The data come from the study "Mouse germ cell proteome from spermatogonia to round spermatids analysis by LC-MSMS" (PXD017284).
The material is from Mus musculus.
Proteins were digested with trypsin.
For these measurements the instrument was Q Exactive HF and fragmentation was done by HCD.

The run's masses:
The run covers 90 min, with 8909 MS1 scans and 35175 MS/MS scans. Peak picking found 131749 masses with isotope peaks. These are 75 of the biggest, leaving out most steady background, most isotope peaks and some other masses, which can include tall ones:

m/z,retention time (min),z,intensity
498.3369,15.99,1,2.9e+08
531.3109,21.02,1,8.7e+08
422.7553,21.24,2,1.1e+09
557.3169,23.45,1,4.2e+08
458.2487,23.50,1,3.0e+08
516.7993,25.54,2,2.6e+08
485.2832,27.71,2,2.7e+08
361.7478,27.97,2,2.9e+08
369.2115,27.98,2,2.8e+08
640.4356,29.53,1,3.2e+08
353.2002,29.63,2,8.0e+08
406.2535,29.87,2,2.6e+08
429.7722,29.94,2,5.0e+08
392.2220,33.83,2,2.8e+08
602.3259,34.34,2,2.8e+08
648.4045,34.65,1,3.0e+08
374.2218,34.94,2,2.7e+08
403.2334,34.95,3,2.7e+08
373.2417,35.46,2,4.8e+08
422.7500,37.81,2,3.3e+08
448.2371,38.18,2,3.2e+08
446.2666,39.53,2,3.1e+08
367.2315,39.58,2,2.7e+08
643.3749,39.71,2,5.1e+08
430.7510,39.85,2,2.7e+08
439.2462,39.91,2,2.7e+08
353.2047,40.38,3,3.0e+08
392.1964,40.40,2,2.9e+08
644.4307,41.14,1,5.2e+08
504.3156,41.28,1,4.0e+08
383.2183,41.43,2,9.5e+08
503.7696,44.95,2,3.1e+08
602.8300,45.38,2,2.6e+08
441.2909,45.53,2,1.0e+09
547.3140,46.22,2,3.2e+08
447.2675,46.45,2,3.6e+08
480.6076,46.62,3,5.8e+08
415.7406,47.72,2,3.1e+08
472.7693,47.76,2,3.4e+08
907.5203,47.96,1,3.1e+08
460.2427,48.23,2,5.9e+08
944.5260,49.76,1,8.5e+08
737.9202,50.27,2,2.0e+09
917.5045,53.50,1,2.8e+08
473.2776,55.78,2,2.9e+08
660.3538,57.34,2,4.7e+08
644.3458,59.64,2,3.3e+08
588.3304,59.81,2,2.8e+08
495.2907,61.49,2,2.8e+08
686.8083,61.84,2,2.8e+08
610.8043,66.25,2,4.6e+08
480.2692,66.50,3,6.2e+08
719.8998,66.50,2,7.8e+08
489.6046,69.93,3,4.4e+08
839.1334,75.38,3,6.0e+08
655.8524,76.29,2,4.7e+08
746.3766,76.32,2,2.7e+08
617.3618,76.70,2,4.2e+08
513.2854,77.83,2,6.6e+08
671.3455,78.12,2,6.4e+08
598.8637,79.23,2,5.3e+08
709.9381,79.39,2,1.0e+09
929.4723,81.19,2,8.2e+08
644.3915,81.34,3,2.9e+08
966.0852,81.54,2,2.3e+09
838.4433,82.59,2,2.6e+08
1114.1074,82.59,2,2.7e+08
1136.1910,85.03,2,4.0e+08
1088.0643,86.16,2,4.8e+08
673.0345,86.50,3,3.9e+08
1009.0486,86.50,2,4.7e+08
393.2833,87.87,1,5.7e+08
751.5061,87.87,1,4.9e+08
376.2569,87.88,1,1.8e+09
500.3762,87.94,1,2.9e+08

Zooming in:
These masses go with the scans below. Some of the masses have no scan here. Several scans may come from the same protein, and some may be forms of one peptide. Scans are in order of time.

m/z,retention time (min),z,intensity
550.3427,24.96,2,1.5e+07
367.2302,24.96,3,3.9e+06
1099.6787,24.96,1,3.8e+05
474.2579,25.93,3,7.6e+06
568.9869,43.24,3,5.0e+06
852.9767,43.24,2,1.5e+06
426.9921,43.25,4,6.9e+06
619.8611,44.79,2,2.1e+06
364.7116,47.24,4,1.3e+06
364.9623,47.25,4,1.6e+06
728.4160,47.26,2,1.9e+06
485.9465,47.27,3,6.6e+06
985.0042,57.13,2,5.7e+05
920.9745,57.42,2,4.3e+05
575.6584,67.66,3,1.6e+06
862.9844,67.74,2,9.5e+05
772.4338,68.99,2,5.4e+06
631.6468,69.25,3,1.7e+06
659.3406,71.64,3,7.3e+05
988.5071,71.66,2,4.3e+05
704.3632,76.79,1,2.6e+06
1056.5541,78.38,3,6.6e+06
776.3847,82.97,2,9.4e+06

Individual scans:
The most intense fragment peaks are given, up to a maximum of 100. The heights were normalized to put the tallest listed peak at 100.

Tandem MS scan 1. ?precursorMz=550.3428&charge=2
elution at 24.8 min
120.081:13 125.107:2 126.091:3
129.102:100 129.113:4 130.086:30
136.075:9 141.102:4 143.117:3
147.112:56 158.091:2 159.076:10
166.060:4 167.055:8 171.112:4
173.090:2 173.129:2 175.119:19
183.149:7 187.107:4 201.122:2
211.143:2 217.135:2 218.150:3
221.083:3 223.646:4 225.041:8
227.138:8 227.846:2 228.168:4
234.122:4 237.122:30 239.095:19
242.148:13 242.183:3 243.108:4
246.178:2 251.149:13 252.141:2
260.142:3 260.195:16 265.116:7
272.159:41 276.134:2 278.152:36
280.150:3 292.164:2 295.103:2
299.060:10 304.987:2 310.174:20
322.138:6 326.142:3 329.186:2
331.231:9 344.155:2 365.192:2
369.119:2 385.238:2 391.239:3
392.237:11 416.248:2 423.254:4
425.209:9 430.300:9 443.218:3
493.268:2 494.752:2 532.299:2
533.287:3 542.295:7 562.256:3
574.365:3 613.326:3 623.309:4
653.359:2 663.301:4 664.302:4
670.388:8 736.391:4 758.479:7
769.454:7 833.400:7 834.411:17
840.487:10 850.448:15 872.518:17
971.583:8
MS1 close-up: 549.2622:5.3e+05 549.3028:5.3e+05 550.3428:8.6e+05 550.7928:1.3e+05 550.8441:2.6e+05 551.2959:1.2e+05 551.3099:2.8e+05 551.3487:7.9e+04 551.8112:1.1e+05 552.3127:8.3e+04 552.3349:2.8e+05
Leading candidate: KVNQTVVALK (99%)
Source protein: Ribonuclease H2 subunit B (Rnaseh2b, Q80ZV0)
What each peak is: y1-18 = 129.102; y1-17 = 130.086; y1 = 147.112; b2-17 = 211.143; b2 = 228.168; y2-18 = 242.183; y2 = 260.195; NQT-18 internal = 326.142; y3 = 331.231; NQT internal = 344.155; b7^2 = 385.238; y4 = 430.300; b6-17 = 653.359; b6 = 670.388; y7 = 758.479; b7 = 769.454; b8 = 840.487; y8 = 872.518; y9 = 971.583

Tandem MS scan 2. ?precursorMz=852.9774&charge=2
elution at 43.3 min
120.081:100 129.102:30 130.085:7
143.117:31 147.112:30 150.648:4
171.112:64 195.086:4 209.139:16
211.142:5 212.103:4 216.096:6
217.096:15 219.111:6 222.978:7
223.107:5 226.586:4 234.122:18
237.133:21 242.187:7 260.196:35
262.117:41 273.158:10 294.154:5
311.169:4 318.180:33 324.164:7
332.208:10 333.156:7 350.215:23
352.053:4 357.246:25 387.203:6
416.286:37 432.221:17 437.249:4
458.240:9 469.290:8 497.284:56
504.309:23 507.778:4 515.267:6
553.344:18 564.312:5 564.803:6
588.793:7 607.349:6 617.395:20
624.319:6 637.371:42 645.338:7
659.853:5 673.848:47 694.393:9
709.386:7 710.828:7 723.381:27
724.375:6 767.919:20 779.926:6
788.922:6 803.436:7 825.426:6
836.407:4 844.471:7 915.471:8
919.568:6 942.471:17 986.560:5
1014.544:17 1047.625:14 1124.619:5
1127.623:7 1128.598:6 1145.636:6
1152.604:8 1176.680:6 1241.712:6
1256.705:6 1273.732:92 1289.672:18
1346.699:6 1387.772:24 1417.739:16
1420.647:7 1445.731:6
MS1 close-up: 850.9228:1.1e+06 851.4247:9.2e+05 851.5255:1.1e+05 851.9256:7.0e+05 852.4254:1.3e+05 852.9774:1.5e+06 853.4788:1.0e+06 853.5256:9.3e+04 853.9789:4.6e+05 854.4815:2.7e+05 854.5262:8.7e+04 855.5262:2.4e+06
Leading candidate: VAFNPEQRPLHGVLK (99%)
Source protein: Ribosomal RNA processing protein 1 homolog B (Rrp1b, Q91YK2)
What each peak is: Imm-F = 120.081; y1-18 = 129.102; y1-17 = 130.085; a2 = 143.117; y1 = 147.112; b2 = 171.112; HG internal = 195.086; PL internal = 211.142; NP internal = 212.103; AF internal = 219.111; FN-28 internal = 234.122; y2-18 = 242.187; y2 = 260.196; FN internal = 262.117; HGV internal = 294.154; b3 = 318.180; AFN internal = 333.156; y4 = 416.286; b4 = 432.221; y5 = 553.344; y11^2 = 637.371; b11^2 = 645.338; b12^2 = 673.848; y12^2 = 694.393; b13^2 = 723.381; y13^2 = 767.919; b14^2 = 779.926; y14^2 = 803.436; p-17^2 = 844.471; y8 = 919.568; b8 = 942.471; y9 = 1047.625; a10 = 1124.619; b10 = 1152.604; y10 = 1176.680; y11-17 = 1256.705; y11 = 1273.732; b11 = 1289.672; b12 = 1346.699; y12 = 1387.772

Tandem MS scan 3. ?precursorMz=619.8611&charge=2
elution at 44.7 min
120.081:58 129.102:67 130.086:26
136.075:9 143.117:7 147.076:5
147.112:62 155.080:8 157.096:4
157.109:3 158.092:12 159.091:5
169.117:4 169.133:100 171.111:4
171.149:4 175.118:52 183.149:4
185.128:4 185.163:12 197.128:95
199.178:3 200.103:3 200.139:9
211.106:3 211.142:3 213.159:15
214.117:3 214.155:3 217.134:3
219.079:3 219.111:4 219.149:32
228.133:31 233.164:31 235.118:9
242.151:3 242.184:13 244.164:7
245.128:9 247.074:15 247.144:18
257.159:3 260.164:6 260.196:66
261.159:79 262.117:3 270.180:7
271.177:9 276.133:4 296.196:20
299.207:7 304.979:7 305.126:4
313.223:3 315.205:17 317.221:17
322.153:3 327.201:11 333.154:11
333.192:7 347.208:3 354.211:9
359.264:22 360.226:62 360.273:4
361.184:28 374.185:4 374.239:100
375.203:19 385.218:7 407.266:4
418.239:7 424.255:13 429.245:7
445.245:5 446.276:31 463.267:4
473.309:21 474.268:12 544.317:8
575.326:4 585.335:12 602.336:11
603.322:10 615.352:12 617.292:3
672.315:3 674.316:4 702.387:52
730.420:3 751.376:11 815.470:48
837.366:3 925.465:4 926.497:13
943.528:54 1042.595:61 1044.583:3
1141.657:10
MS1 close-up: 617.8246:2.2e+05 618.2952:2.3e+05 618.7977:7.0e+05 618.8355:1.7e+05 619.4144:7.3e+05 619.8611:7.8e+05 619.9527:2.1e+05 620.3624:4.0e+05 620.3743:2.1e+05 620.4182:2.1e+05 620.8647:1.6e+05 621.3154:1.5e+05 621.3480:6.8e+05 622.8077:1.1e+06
Leading candidate: PVVQLSAVQAAR (99%)
Source protein: Importin subunit alpha-4 (Kpna3, O35344)
What each peak is: y1-18 = 157.109; y1-17 = 158.092; a2 = 169.133; y1 = 175.118; b2 = 197.128; b3 = 296.196; VVQ internal = 327.201; b4 = 424.255; y4 = 445.245; y9-18^2 = 463.267; y5 = 544.317; y6 = 615.352; y7 = 702.387; y8 = 815.470; y9-17 = 926.497; y9 = 943.528; y10 = 1042.595; y11 = 1141.657

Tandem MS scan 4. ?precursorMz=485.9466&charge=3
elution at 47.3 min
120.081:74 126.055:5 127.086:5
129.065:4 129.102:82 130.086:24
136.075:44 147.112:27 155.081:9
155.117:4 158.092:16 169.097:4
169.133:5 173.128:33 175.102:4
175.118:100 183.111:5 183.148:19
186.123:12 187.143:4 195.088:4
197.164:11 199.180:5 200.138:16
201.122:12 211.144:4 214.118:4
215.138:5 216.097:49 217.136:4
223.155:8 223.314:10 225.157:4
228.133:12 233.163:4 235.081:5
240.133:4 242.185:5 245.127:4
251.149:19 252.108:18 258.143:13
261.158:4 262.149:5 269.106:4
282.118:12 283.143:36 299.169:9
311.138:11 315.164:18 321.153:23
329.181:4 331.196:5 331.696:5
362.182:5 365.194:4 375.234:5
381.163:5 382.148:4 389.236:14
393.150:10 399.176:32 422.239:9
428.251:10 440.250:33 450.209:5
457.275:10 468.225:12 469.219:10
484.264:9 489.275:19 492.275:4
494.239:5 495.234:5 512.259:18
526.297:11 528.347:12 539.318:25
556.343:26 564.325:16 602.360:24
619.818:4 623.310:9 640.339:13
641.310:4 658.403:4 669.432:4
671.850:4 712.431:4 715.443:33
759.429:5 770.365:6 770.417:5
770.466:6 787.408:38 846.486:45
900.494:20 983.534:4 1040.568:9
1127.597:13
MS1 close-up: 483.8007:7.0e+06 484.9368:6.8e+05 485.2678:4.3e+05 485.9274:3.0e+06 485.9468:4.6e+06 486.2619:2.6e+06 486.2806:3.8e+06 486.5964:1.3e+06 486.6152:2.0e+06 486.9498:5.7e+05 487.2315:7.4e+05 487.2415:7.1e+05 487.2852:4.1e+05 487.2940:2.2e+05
Leading candidate: KLTNVLFNHLEK (99%)
Source protein: RNA polymerase II-associated protein 3 (Rpap3, Q9D706)
What each peak is: Imm-F = 120.081; y1-18 = 129.102; y1-17 = 130.086; y1 = 147.112; b2-17 = 225.157; b2 = 242.185; y2-18 = 258.143; TNV internal = 315.164; NHL internal = 365.194; y3 = 389.236; FNH internal = 399.176; LTNV internal = 428.251; b4-17 = 440.250; b4 = 457.275; LFNH internal = 512.259; y4 = 526.297; a5 = 528.347; b5-17 = 539.318; b5 = 556.343; y5-17 = 623.310; y5 = 640.339; b6 = 669.432; y6 = 787.408; y7 = 900.494
Likely interfering peptide: LSQSGHMLLNLSR, 3+, precursor 485.93. Ions: y1 = 175.118; b2 = 201.122; y2 = 262.149; b3 = 329.181; y3 = 375.234; y4 = 489.275; y5 = 602.360; y6 = 715.443; y7 = 846.486; y9 = 1040.568; y10 = 1127.597

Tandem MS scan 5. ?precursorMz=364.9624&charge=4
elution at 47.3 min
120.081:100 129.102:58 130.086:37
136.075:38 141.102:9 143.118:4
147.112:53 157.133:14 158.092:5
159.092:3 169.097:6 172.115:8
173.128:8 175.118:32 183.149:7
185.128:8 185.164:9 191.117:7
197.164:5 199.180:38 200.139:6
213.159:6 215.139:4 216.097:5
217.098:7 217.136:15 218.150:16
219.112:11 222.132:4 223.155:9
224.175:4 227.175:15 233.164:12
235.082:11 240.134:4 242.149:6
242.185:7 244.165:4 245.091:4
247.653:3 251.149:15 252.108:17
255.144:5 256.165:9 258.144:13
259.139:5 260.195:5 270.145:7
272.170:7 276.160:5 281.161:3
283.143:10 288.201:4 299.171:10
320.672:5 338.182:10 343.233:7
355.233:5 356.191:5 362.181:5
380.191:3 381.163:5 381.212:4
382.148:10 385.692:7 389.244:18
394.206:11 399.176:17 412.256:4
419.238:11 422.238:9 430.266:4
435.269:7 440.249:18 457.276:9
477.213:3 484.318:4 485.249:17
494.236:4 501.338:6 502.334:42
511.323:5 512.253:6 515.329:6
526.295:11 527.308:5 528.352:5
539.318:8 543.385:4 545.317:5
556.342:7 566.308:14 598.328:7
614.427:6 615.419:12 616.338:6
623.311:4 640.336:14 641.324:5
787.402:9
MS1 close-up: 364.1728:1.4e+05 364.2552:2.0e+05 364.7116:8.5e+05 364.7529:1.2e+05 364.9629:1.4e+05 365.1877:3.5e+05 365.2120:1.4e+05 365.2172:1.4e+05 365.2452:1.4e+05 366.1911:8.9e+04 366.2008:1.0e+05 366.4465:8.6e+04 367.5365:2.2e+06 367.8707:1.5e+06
Leading candidate: KLTNVLFNHLEK selected as M+1 (99%)
Source protein: RNA polymerase II-associated protein 3 (Rpap3, Q9D706)
What each peak is: Imm-F = 120.081; y1-18 = 129.102; y1-17 = 130.086; y1 = 147.112; b2-18 = 224.175; b2 = 242.185; y2-18 = 258.144; y5^2 = 320.672; b3 = 343.233; HLE-18 internal = 362.181; HLE internal = 380.191; y6-17^2 = 385.692; y6^2 = 394.206; FNH internal = 399.176; b4-17 = 440.249; b4 = 457.276; NHLE internal = 494.236; y4 = 526.295; b5-17 = 539.318; b5 = 556.342; y5-17 = 623.311; y5 = 640.336; y6 = 787.402

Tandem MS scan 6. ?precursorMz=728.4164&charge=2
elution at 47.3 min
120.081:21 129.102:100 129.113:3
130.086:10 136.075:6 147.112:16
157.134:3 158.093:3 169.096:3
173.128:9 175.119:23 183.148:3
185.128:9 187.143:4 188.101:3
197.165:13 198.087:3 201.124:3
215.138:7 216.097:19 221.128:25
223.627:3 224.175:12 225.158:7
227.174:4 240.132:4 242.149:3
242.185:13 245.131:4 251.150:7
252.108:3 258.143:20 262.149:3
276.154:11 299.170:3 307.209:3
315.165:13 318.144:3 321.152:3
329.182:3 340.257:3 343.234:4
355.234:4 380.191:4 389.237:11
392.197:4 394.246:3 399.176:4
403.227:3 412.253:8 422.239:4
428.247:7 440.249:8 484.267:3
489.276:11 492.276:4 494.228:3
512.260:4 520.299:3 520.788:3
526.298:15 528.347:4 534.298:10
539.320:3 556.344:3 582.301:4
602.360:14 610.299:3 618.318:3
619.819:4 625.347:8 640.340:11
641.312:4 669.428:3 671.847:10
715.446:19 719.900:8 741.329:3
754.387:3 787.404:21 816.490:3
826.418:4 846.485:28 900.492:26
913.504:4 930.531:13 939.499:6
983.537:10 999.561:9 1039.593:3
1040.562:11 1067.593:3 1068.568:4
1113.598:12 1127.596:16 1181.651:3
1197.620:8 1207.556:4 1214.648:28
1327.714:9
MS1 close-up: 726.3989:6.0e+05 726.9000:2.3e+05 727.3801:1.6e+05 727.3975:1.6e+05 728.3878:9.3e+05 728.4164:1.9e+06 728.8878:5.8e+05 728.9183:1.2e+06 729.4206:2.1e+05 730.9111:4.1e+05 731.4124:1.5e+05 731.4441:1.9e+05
Same neutral mass as scan 4, at another charge and at about the same time. The peaks in common include scan 4's b5, b6, y1, y3, y4, y5, y6 and y7.
Leading candidate: KLTNVLFNHLEK (99%)
Source protein: RNA polymerase II-associated protein 3 (Rpap3, Q9D706)
What each peak is: Imm-F = 120.081; y1-18 = 129.102; y1-17 = 130.086; y1 = 147.112; b2-18 = 224.175; b2-17 = 225.158; b2 = 242.185; y2-18 = 258.143; y2 = 276.154; TNV internal = 315.165; b3 = 343.234; HLE internal = 380.191; y3 = 389.237; FNH internal = 399.176; LTNV internal = 428.247; b4-17 = 440.249; LFNH internal = 512.260; y4 = 526.298; a5 = 528.347; b9^2 = 534.298; b5-17 = 539.320; b5 = 556.344; y5 = 640.340; b6 = 669.428; p-17^2 = 719.900; y6 = 787.404; b7 = 816.490; y7 = 900.492; b8-17 = 913.504; b8 = 930.531; y8 = 999.561; b9 = 1067.593; y9 = 1113.598; y10-17 = 1197.620; y10 = 1214.648; y11 = 1327.714
Likely interfering peptide: LSQSGHMLLNLSR, 2+, precursor 728.39. Ions: y1 = 175.119; b2 = 201.124; y2 = 262.149; b3 = 329.182; y4 = 489.276; y5 = 602.360; y6 = 715.446; b7 = 741.329; y7 = 846.485; y8 = 983.537; y9 = 1040.562; y10 = 1127.596

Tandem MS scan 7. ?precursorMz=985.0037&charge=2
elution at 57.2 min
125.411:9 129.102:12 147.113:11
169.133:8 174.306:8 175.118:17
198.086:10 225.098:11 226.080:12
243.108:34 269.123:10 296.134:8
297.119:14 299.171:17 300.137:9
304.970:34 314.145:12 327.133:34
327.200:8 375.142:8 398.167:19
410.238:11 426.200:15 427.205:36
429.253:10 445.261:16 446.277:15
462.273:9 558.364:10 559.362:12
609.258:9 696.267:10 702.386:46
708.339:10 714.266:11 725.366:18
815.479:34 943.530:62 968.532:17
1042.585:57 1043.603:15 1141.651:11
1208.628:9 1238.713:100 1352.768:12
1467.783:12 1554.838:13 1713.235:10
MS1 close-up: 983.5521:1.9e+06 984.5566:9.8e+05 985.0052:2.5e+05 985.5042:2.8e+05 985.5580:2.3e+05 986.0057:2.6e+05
Against scan 3, this peptide measures about 730.29 Da heavier. Shared peaks include that scan's y1, y7, y8, y9, y10 and y11.
Leading candidate: QNATSDNPVVQLSAVQAAR (99%)
Source protein: Importin subunit alpha-4 (Kpna3, O35344)
What each peak is: y1 = 175.118; b2-18 = 225.098; b2-17 = 226.080; b2 = 243.108; b3-18 = 296.134; b3-17 = 297.119; AVQ internal = 299.171; b3 = 314.145; VVQ internal = 327.200; b4-17 = 398.167; NPVV internal = 410.238; DNPV internal = 426.200; y7 = 702.386; b7-17 = 714.266; y8 = 815.479; y9 = 943.530; y10 = 1042.585; y11 = 1141.651; y12 = 1238.713; y13 = 1352.768; y14 = 1467.783; y15 = 1554.838

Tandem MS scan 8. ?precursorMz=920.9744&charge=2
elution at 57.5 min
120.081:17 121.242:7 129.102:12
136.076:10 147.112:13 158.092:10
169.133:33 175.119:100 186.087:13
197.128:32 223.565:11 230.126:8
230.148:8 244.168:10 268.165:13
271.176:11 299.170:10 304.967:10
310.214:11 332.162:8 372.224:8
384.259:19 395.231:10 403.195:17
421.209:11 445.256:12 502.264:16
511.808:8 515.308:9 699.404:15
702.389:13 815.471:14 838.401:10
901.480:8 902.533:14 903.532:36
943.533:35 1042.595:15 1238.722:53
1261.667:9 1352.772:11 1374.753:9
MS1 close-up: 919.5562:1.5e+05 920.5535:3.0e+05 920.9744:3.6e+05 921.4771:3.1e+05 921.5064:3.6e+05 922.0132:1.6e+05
Compared with scan 7, this peptide measures about 128.06 Da lighter. The peaks in common include scan 7's y1, y7, y8, y9, y10, y12 and y13. Moved by the same mass: scan 7's b3 to 186.087 (b2 here).
Leading candidate: NATSDNPVVQLSAVQAAR (99%)
Source protein: Importin subunit alpha-4 (Kpna3, O35344)
What each peak is: a2 = 158.092; y1 = 175.119; b2 = 186.087; AVQ internal = 299.170; y4 = 445.256; y7 = 702.389; y8 = 815.471; y9 = 943.533; y10 = 1042.595; y12 = 1238.722; y13 = 1352.772

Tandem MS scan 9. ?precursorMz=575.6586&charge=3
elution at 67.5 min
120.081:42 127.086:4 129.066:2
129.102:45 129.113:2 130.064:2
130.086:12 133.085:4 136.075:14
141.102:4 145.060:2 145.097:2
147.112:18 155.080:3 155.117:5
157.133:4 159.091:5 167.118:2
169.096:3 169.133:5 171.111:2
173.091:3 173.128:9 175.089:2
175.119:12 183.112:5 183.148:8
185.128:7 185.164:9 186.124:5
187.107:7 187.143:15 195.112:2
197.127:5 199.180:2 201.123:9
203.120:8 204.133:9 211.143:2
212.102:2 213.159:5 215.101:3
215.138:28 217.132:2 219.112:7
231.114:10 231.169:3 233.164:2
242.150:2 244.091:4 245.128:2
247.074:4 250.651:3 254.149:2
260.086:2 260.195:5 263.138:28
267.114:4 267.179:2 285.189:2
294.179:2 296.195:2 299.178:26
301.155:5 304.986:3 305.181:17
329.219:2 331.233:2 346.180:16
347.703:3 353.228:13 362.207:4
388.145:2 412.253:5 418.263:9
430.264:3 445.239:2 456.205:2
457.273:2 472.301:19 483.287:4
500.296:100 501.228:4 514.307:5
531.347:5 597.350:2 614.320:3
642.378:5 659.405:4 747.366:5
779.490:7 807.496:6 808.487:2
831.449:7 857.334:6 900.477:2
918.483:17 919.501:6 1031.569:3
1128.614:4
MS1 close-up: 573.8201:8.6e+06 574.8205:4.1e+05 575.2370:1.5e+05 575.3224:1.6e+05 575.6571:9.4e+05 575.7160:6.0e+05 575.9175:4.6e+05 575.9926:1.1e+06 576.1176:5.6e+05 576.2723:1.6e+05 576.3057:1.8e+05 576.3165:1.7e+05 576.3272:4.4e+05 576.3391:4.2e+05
Leading candidate: RPVFPPLSGDQLLTGK (99%)
Source protein: RNA-binding protein PNO1 (Pno1, Q9CPS7)
What each peak is: Imm-F = 120.081; y1-18 = 129.102; a1 = 129.113; y1-17 = 130.086; SG internal = 145.060; y1 = 147.112; PP-28 internal = 167.118; PV-28 internal = 169.133; PL-28 internal = 183.148; y2-18 = 186.124; y2-17 = 187.107; LT-28 internal = 187.143; PP internal = 195.112; PV internal = 197.127; y4-17^2 = 201.123; y2 = 204.133; PL internal = 211.143; LT internal = 215.138; FP-28 internal = 217.132; QL internal = 242.150; DQ internal = 244.091; FP internal = 245.128; b4^2 = 250.651; SGD internal = 260.086; b5^2 = 299.178; y3 = 305.181; b6^2 = 347.703; b3 = 353.228; SGDQ internal = 388.145; y4 = 418.263; a4 = 472.301; b4 = 500.296; y5 = 531.347; b5 = 597.350; y6-17 = 642.378; y6 = 659.405; y8 = 831.449; y9-18 = 900.477; y9 = 918.483; y10 = 1031.569; y11 = 1128.614

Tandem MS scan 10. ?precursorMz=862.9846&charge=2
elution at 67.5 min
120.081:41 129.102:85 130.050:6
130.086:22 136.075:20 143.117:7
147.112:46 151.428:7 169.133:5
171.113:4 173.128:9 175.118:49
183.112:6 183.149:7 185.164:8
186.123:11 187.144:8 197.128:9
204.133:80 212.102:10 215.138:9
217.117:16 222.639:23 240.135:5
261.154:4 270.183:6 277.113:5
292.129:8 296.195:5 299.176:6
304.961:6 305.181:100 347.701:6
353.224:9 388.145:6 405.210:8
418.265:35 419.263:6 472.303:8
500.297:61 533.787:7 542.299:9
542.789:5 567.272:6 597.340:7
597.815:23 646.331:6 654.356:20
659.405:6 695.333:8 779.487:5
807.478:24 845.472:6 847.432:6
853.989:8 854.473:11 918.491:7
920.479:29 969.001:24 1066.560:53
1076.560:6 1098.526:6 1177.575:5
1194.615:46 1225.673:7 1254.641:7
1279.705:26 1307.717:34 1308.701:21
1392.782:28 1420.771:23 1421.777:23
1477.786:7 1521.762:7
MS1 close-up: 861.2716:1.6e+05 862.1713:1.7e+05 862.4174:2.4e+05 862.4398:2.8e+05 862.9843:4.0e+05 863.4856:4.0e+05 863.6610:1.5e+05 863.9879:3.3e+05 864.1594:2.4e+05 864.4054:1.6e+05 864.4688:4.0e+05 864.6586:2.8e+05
The same neutral mass as scan 9, at another charge and at about the same time. Shared peaks include that scan's b4, b5, y1, y2, y3, y4, y6 and y9.
Leading candidate: RPVFPPLSGDQLLTGK (99%)
Source protein: RNA-binding protein PNO1 (Pno1, Q9CPS7)
What each peak is: Imm-F = 120.081; y1-18 = 129.102; y1-17 = 130.086; y1 = 147.112; PV-28 internal = 169.133; y2-18 = 186.123; LT-28 internal = 187.144; PV internal = 197.128; y2 = 204.133; LT internal = 215.138; y3 = 305.181; b3 = 353.224; SGDQ internal = 388.145; y4 = 418.265; a4 = 472.303; b4 = 500.297; b10^2 = 533.787; PPLSGD internal = 567.272; b5 = 597.340; b11^2 = 597.815; b12^2 = 654.356; y6 = 659.405; a7 = 779.487; b7 = 807.478; p-18^2 = 853.989; p-17^2 = 854.473; y9 = 918.491; b10 = 1066.560; b11 = 1194.615; y12 = 1225.673; a12 = 1279.705; b12 = 1307.717; b13 = 1420.771; b13 13C = 1421.777

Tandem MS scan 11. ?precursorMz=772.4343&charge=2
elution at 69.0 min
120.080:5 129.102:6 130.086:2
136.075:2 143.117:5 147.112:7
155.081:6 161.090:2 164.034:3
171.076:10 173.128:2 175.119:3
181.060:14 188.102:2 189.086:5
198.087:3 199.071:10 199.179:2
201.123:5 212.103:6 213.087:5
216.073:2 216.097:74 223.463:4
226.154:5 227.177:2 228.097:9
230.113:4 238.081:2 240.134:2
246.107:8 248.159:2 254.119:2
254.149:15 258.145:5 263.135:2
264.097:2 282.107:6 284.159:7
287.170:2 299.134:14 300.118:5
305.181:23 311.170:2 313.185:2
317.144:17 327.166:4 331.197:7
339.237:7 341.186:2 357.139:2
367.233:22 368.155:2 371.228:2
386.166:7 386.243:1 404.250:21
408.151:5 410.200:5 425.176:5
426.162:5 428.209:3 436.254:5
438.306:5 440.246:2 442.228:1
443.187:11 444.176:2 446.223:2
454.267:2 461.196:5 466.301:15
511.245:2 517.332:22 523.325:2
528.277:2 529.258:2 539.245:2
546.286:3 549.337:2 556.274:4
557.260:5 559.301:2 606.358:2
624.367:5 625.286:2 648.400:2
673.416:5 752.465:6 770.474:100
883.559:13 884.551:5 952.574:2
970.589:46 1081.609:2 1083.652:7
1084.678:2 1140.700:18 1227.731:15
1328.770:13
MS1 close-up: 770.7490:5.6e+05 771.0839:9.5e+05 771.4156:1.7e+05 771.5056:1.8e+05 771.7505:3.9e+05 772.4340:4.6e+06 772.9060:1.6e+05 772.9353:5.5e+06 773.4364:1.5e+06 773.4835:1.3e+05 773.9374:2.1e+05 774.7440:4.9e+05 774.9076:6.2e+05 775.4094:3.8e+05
Leading candidate: SQTSGISLPGVLVGTK (99%)
Source protein: Intraflagellar transport protein 27 homolog (Ift27, Q9D0P8)
What each peak is: y1-18 = 129.102; y1-17 = 130.086; y1 = 147.112; PG internal = 155.081; TS-28 internal = 161.090; TS-18 internal = 171.076; IS-28 internal = 173.128; a2 = 188.102; TS internal = 189.086; b2-18 = 198.087; b2-17 = 199.071; IS internal = 201.123; QT-18 internal = 212.103; b2 = 216.097; TSG-18 internal = 228.097; QT internal = 230.113; SGI-18 internal = 240.134; TSG internal = 246.107; y2 = 248.159; PGV internal = 254.149; SGI internal = 258.145; y3-18 = 287.170; b3-18 = 299.134; b3-17 = 300.118; y3 = 305.181; b3 = 317.144; LPGV internal = 367.233; GISL internal = 371.228; b4-18 = 386.166; y4-18 = 386.243; y4 = 404.250; b5-18 = 443.187; b5-17 = 444.176; b5 = 461.196; PGVLV internal = 466.301; y5 = 517.332; PGVLVG internal = 523.325; b6-18 = 556.274; b6-17 = 557.260; y7 = 673.416; y8-18 = 752.465; y8 = 770.474; y9 = 883.559; y10-18 = 952.574; y10 = 970.589; y12 = 1140.700; y13 = 1227.731; y14 = 1328.770

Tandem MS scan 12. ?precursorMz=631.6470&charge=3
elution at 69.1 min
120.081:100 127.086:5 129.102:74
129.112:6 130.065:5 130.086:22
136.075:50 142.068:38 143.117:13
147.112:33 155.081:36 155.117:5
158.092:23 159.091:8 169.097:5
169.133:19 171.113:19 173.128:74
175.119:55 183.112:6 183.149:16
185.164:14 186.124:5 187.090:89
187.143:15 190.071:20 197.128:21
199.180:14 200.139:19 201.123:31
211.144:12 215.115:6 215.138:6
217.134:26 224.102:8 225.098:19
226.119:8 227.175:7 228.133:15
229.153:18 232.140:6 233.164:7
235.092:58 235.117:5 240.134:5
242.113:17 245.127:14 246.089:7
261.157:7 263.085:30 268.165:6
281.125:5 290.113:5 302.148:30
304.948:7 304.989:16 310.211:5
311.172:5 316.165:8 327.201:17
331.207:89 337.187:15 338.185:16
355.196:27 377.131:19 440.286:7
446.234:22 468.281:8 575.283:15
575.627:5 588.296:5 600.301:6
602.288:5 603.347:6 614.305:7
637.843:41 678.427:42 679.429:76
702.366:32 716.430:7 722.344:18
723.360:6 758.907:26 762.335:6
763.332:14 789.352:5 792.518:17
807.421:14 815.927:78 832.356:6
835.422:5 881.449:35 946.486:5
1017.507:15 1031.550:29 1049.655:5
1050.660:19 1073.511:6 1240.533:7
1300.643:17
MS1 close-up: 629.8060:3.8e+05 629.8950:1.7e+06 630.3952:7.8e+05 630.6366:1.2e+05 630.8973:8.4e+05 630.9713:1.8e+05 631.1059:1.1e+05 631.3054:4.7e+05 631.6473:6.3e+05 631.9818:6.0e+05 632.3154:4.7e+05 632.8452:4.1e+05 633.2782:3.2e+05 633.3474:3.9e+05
Leading candidate: MMNLESRPVIFEDVGR (99%)
Source protein: Mitochondrial-processing peptidase subunit alpha (Pmpca, Q9DC61)
What each peak is: Imm-F = 120.081; Imm-R = 129.112; y1-17 = 158.092; y1 = 175.119; y2-17 = 215.115; y2 = 232.140; a2 = 235.092; b2 = 263.085; PVI internal = 310.211; y3 = 331.207; b3 = 377.131; y4 = 446.234; y11^2 = 637.843; y12^2 = 702.366; y6 = 722.344; y13^2 = 758.907; y14-17^2 = 807.421; y14^2 = 815.927; y7 = 835.422; y15^2 = 881.449; y9 = 1031.550; b11-18 = 1300.643

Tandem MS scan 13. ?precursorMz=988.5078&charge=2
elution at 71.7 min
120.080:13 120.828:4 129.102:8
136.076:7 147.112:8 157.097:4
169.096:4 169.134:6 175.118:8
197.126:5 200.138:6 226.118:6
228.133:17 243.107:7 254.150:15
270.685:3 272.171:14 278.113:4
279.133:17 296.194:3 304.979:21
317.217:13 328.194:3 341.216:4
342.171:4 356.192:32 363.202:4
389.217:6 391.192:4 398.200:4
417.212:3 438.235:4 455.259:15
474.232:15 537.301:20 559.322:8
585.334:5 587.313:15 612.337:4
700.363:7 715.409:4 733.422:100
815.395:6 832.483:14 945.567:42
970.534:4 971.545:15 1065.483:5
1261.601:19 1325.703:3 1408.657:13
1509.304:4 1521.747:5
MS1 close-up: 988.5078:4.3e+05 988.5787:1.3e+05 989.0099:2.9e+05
Leading candidate: LNQVIFPVSYN[+0.9840]DKFYK (99%)
Source protein: N-alpha-acetyltransferase 50 (Naa50, Q6PGB6)
What each peak is: Imm-F = 120.080; y1-18 = 129.102; Imm-Y = 136.076; y1 = 147.112; a2 = 200.138; b2 = 228.133; a3 = 328.194; QVI internal = 341.216; b3 = 356.192; DKF internal = 391.192; b4-17 = 438.235; b4 = 455.259; y4 = 585.334; y5 = 700.363; b6 = 715.409; y6 = 815.395; y8 = 1065.483; y10 = 1261.601; y11 = 1408.657; y12 = 1521.747

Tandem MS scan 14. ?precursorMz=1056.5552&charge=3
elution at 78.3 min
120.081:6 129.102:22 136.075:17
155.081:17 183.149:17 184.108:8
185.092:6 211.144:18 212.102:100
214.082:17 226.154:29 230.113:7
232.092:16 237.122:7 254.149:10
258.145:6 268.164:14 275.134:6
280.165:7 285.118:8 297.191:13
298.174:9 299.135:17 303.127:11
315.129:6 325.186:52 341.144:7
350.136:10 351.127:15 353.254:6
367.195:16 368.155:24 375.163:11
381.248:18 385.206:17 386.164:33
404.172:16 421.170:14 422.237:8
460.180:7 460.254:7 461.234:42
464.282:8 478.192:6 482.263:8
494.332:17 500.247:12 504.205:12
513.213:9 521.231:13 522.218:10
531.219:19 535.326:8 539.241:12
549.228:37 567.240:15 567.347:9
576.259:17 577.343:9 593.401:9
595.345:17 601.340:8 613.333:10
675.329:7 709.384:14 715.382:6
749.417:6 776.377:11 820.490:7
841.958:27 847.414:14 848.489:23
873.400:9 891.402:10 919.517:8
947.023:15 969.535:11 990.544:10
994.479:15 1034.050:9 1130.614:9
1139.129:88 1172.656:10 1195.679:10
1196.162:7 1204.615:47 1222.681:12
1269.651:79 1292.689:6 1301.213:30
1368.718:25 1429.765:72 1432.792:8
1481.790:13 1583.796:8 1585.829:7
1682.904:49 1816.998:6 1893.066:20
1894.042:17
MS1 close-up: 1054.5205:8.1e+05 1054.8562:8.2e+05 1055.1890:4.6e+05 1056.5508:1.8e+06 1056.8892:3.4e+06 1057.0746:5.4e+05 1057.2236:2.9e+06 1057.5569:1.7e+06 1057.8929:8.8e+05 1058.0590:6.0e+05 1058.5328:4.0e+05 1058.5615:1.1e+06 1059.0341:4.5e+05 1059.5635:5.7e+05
Leading candidate: SSGATYPNIPLSSPLPGVPKPIFATVDGQEK (99%)
Source protein: Mitochondrial-processing peptidase subunit alpha (Pmpca, Q9DC61)
What each peak is: Imm-F = 120.081; y1-18 = 129.102; Imm-Y = 136.075; PG internal = 155.081; IP-28 internal = 183.149; PN-28 internal = 184.108; SP internal = 185.092; IP internal = 211.144; PN internal = 212.102; b3-18 = 214.082; PK internal = 226.154; GAT internal = 230.113; b3 = 232.092; PGV internal = 254.149; y2-18 = 258.145; LPG internal = 268.164; a4 = 275.134; PLS-18 internal = 280.165; b4-18 = 285.118; PLS internal = 298.174; b4 = 303.127; GQE internal = 315.129; PNI internal = 325.186; YPN internal = 375.163; PLSS internal = 385.206; b5-18 = 386.164; b5 = 404.172; PNIP internal = 422.237; y4 = 461.234; PLPGV internal = 464.282; PNIPL internal = 535.326; a6 = 539.241; b6-18 = 549.228; b6 = 567.240; y5 = 576.259; PLSSPL internal = 595.345; y6 = 675.329; y13^2 = 715.382; y7 = 776.377; y16^2 = 841.958; y8 = 847.414; b9-18 = 873.400; y18^2 = 947.023; y19^2 = 990.544; y9 = 994.479; y20^2 = 1034.050; y22-17^2 = 1130.614; y22^2 = 1139.129; y23^2 = 1195.679; y11 = 1204.615; y25-17^2 = 1292.689; y25^2 = 1301.213; y13 = 1429.765; y16 = 1682.904

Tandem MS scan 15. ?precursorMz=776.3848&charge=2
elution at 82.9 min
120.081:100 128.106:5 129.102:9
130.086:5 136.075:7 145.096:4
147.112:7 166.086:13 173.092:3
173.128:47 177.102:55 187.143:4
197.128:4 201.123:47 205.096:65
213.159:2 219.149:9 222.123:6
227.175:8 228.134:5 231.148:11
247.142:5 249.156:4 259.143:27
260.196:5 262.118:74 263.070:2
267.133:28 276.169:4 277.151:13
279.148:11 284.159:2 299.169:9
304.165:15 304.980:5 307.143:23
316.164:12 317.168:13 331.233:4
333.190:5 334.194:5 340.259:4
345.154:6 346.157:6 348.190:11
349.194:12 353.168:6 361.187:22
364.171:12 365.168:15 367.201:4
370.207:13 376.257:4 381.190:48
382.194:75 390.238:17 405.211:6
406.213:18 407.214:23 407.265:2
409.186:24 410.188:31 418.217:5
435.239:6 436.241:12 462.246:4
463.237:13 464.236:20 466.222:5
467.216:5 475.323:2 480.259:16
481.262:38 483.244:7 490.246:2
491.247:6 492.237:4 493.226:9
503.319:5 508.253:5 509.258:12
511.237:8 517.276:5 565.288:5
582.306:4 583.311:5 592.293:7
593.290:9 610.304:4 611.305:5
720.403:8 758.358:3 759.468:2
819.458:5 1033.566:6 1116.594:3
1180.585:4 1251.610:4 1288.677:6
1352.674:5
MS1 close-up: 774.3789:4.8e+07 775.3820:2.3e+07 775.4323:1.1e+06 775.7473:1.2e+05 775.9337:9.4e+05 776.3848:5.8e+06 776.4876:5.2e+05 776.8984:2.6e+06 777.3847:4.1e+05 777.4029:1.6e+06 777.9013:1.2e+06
Leading candidate: no confident match

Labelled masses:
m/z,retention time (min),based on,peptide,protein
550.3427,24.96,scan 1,KVNQTVVALK,Rnaseh2b
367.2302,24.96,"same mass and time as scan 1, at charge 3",KVNQTVVALK,Rnaseh2b
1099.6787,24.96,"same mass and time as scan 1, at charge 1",KVNQTVVALK,Rnaseh2b
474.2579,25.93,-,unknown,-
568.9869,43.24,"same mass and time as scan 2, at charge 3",VAFNPEQRPLHGVLK,Rrp1b
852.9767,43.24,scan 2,VAFNPEQRPLHGVLK,Rrp1b
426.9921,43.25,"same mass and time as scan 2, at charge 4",VAFNPEQRPLHGVLK,Rrp1b
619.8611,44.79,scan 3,PVVQLSAVQAAR,Kpna3
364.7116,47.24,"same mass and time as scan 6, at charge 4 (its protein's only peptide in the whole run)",KLTNVLFNHLEK,Rpap3 (rests on one peptide)
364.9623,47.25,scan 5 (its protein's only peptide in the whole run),KLTNVLFNHLEK selected as M+1,Rpap3 (rests on one peptide)
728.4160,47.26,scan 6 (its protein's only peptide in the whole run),KLTNVLFNHLEK,Rpap3 (rests on one peptide)
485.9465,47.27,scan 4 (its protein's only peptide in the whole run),KLTNVLFNHLEK,Rpap3 (rests on one peptide)
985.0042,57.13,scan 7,QNATSDNPVVQLSAVQAAR,Kpna3
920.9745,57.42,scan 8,NATSDNPVVQLSAVQAAR,Kpna3
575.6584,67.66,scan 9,RPVFPPLSGDQLLTGK,Pno1
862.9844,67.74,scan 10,RPVFPPLSGDQLLTGK,Pno1
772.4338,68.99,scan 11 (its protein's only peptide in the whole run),SQTSGISLPGVLVGTK,Ift27 (rests on one peptide)
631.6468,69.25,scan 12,MMNLESRPVIFEDVGR,Pmpca
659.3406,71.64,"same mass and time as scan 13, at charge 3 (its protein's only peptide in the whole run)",LNQVIFPVSYN[+0.9840]DKFYK,Naa50 (rests on one peptide)
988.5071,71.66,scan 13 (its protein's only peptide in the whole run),LNQVIFPVSYN[+0.9840]DKFYK,Naa50 (rests on one peptide)
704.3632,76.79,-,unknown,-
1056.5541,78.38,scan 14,SSGATYPNIPLSSPLPGVPKPIFATVDGQEK,Pmpca
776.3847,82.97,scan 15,unknown,-

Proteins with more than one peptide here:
- Scans 3, 7 and 8: 3 peptides of Importin subunit alpha-4 (Kpna3, O35344). These scans cover residues 78-96 of its 521 residues.
- Scans 12 and 14: 2 peptides of Mitochondrial-processing peptidase subunit alpha (Pmpca, Q9DC61). These scans cover residues 33-63 and 435-450 of its 524 residues.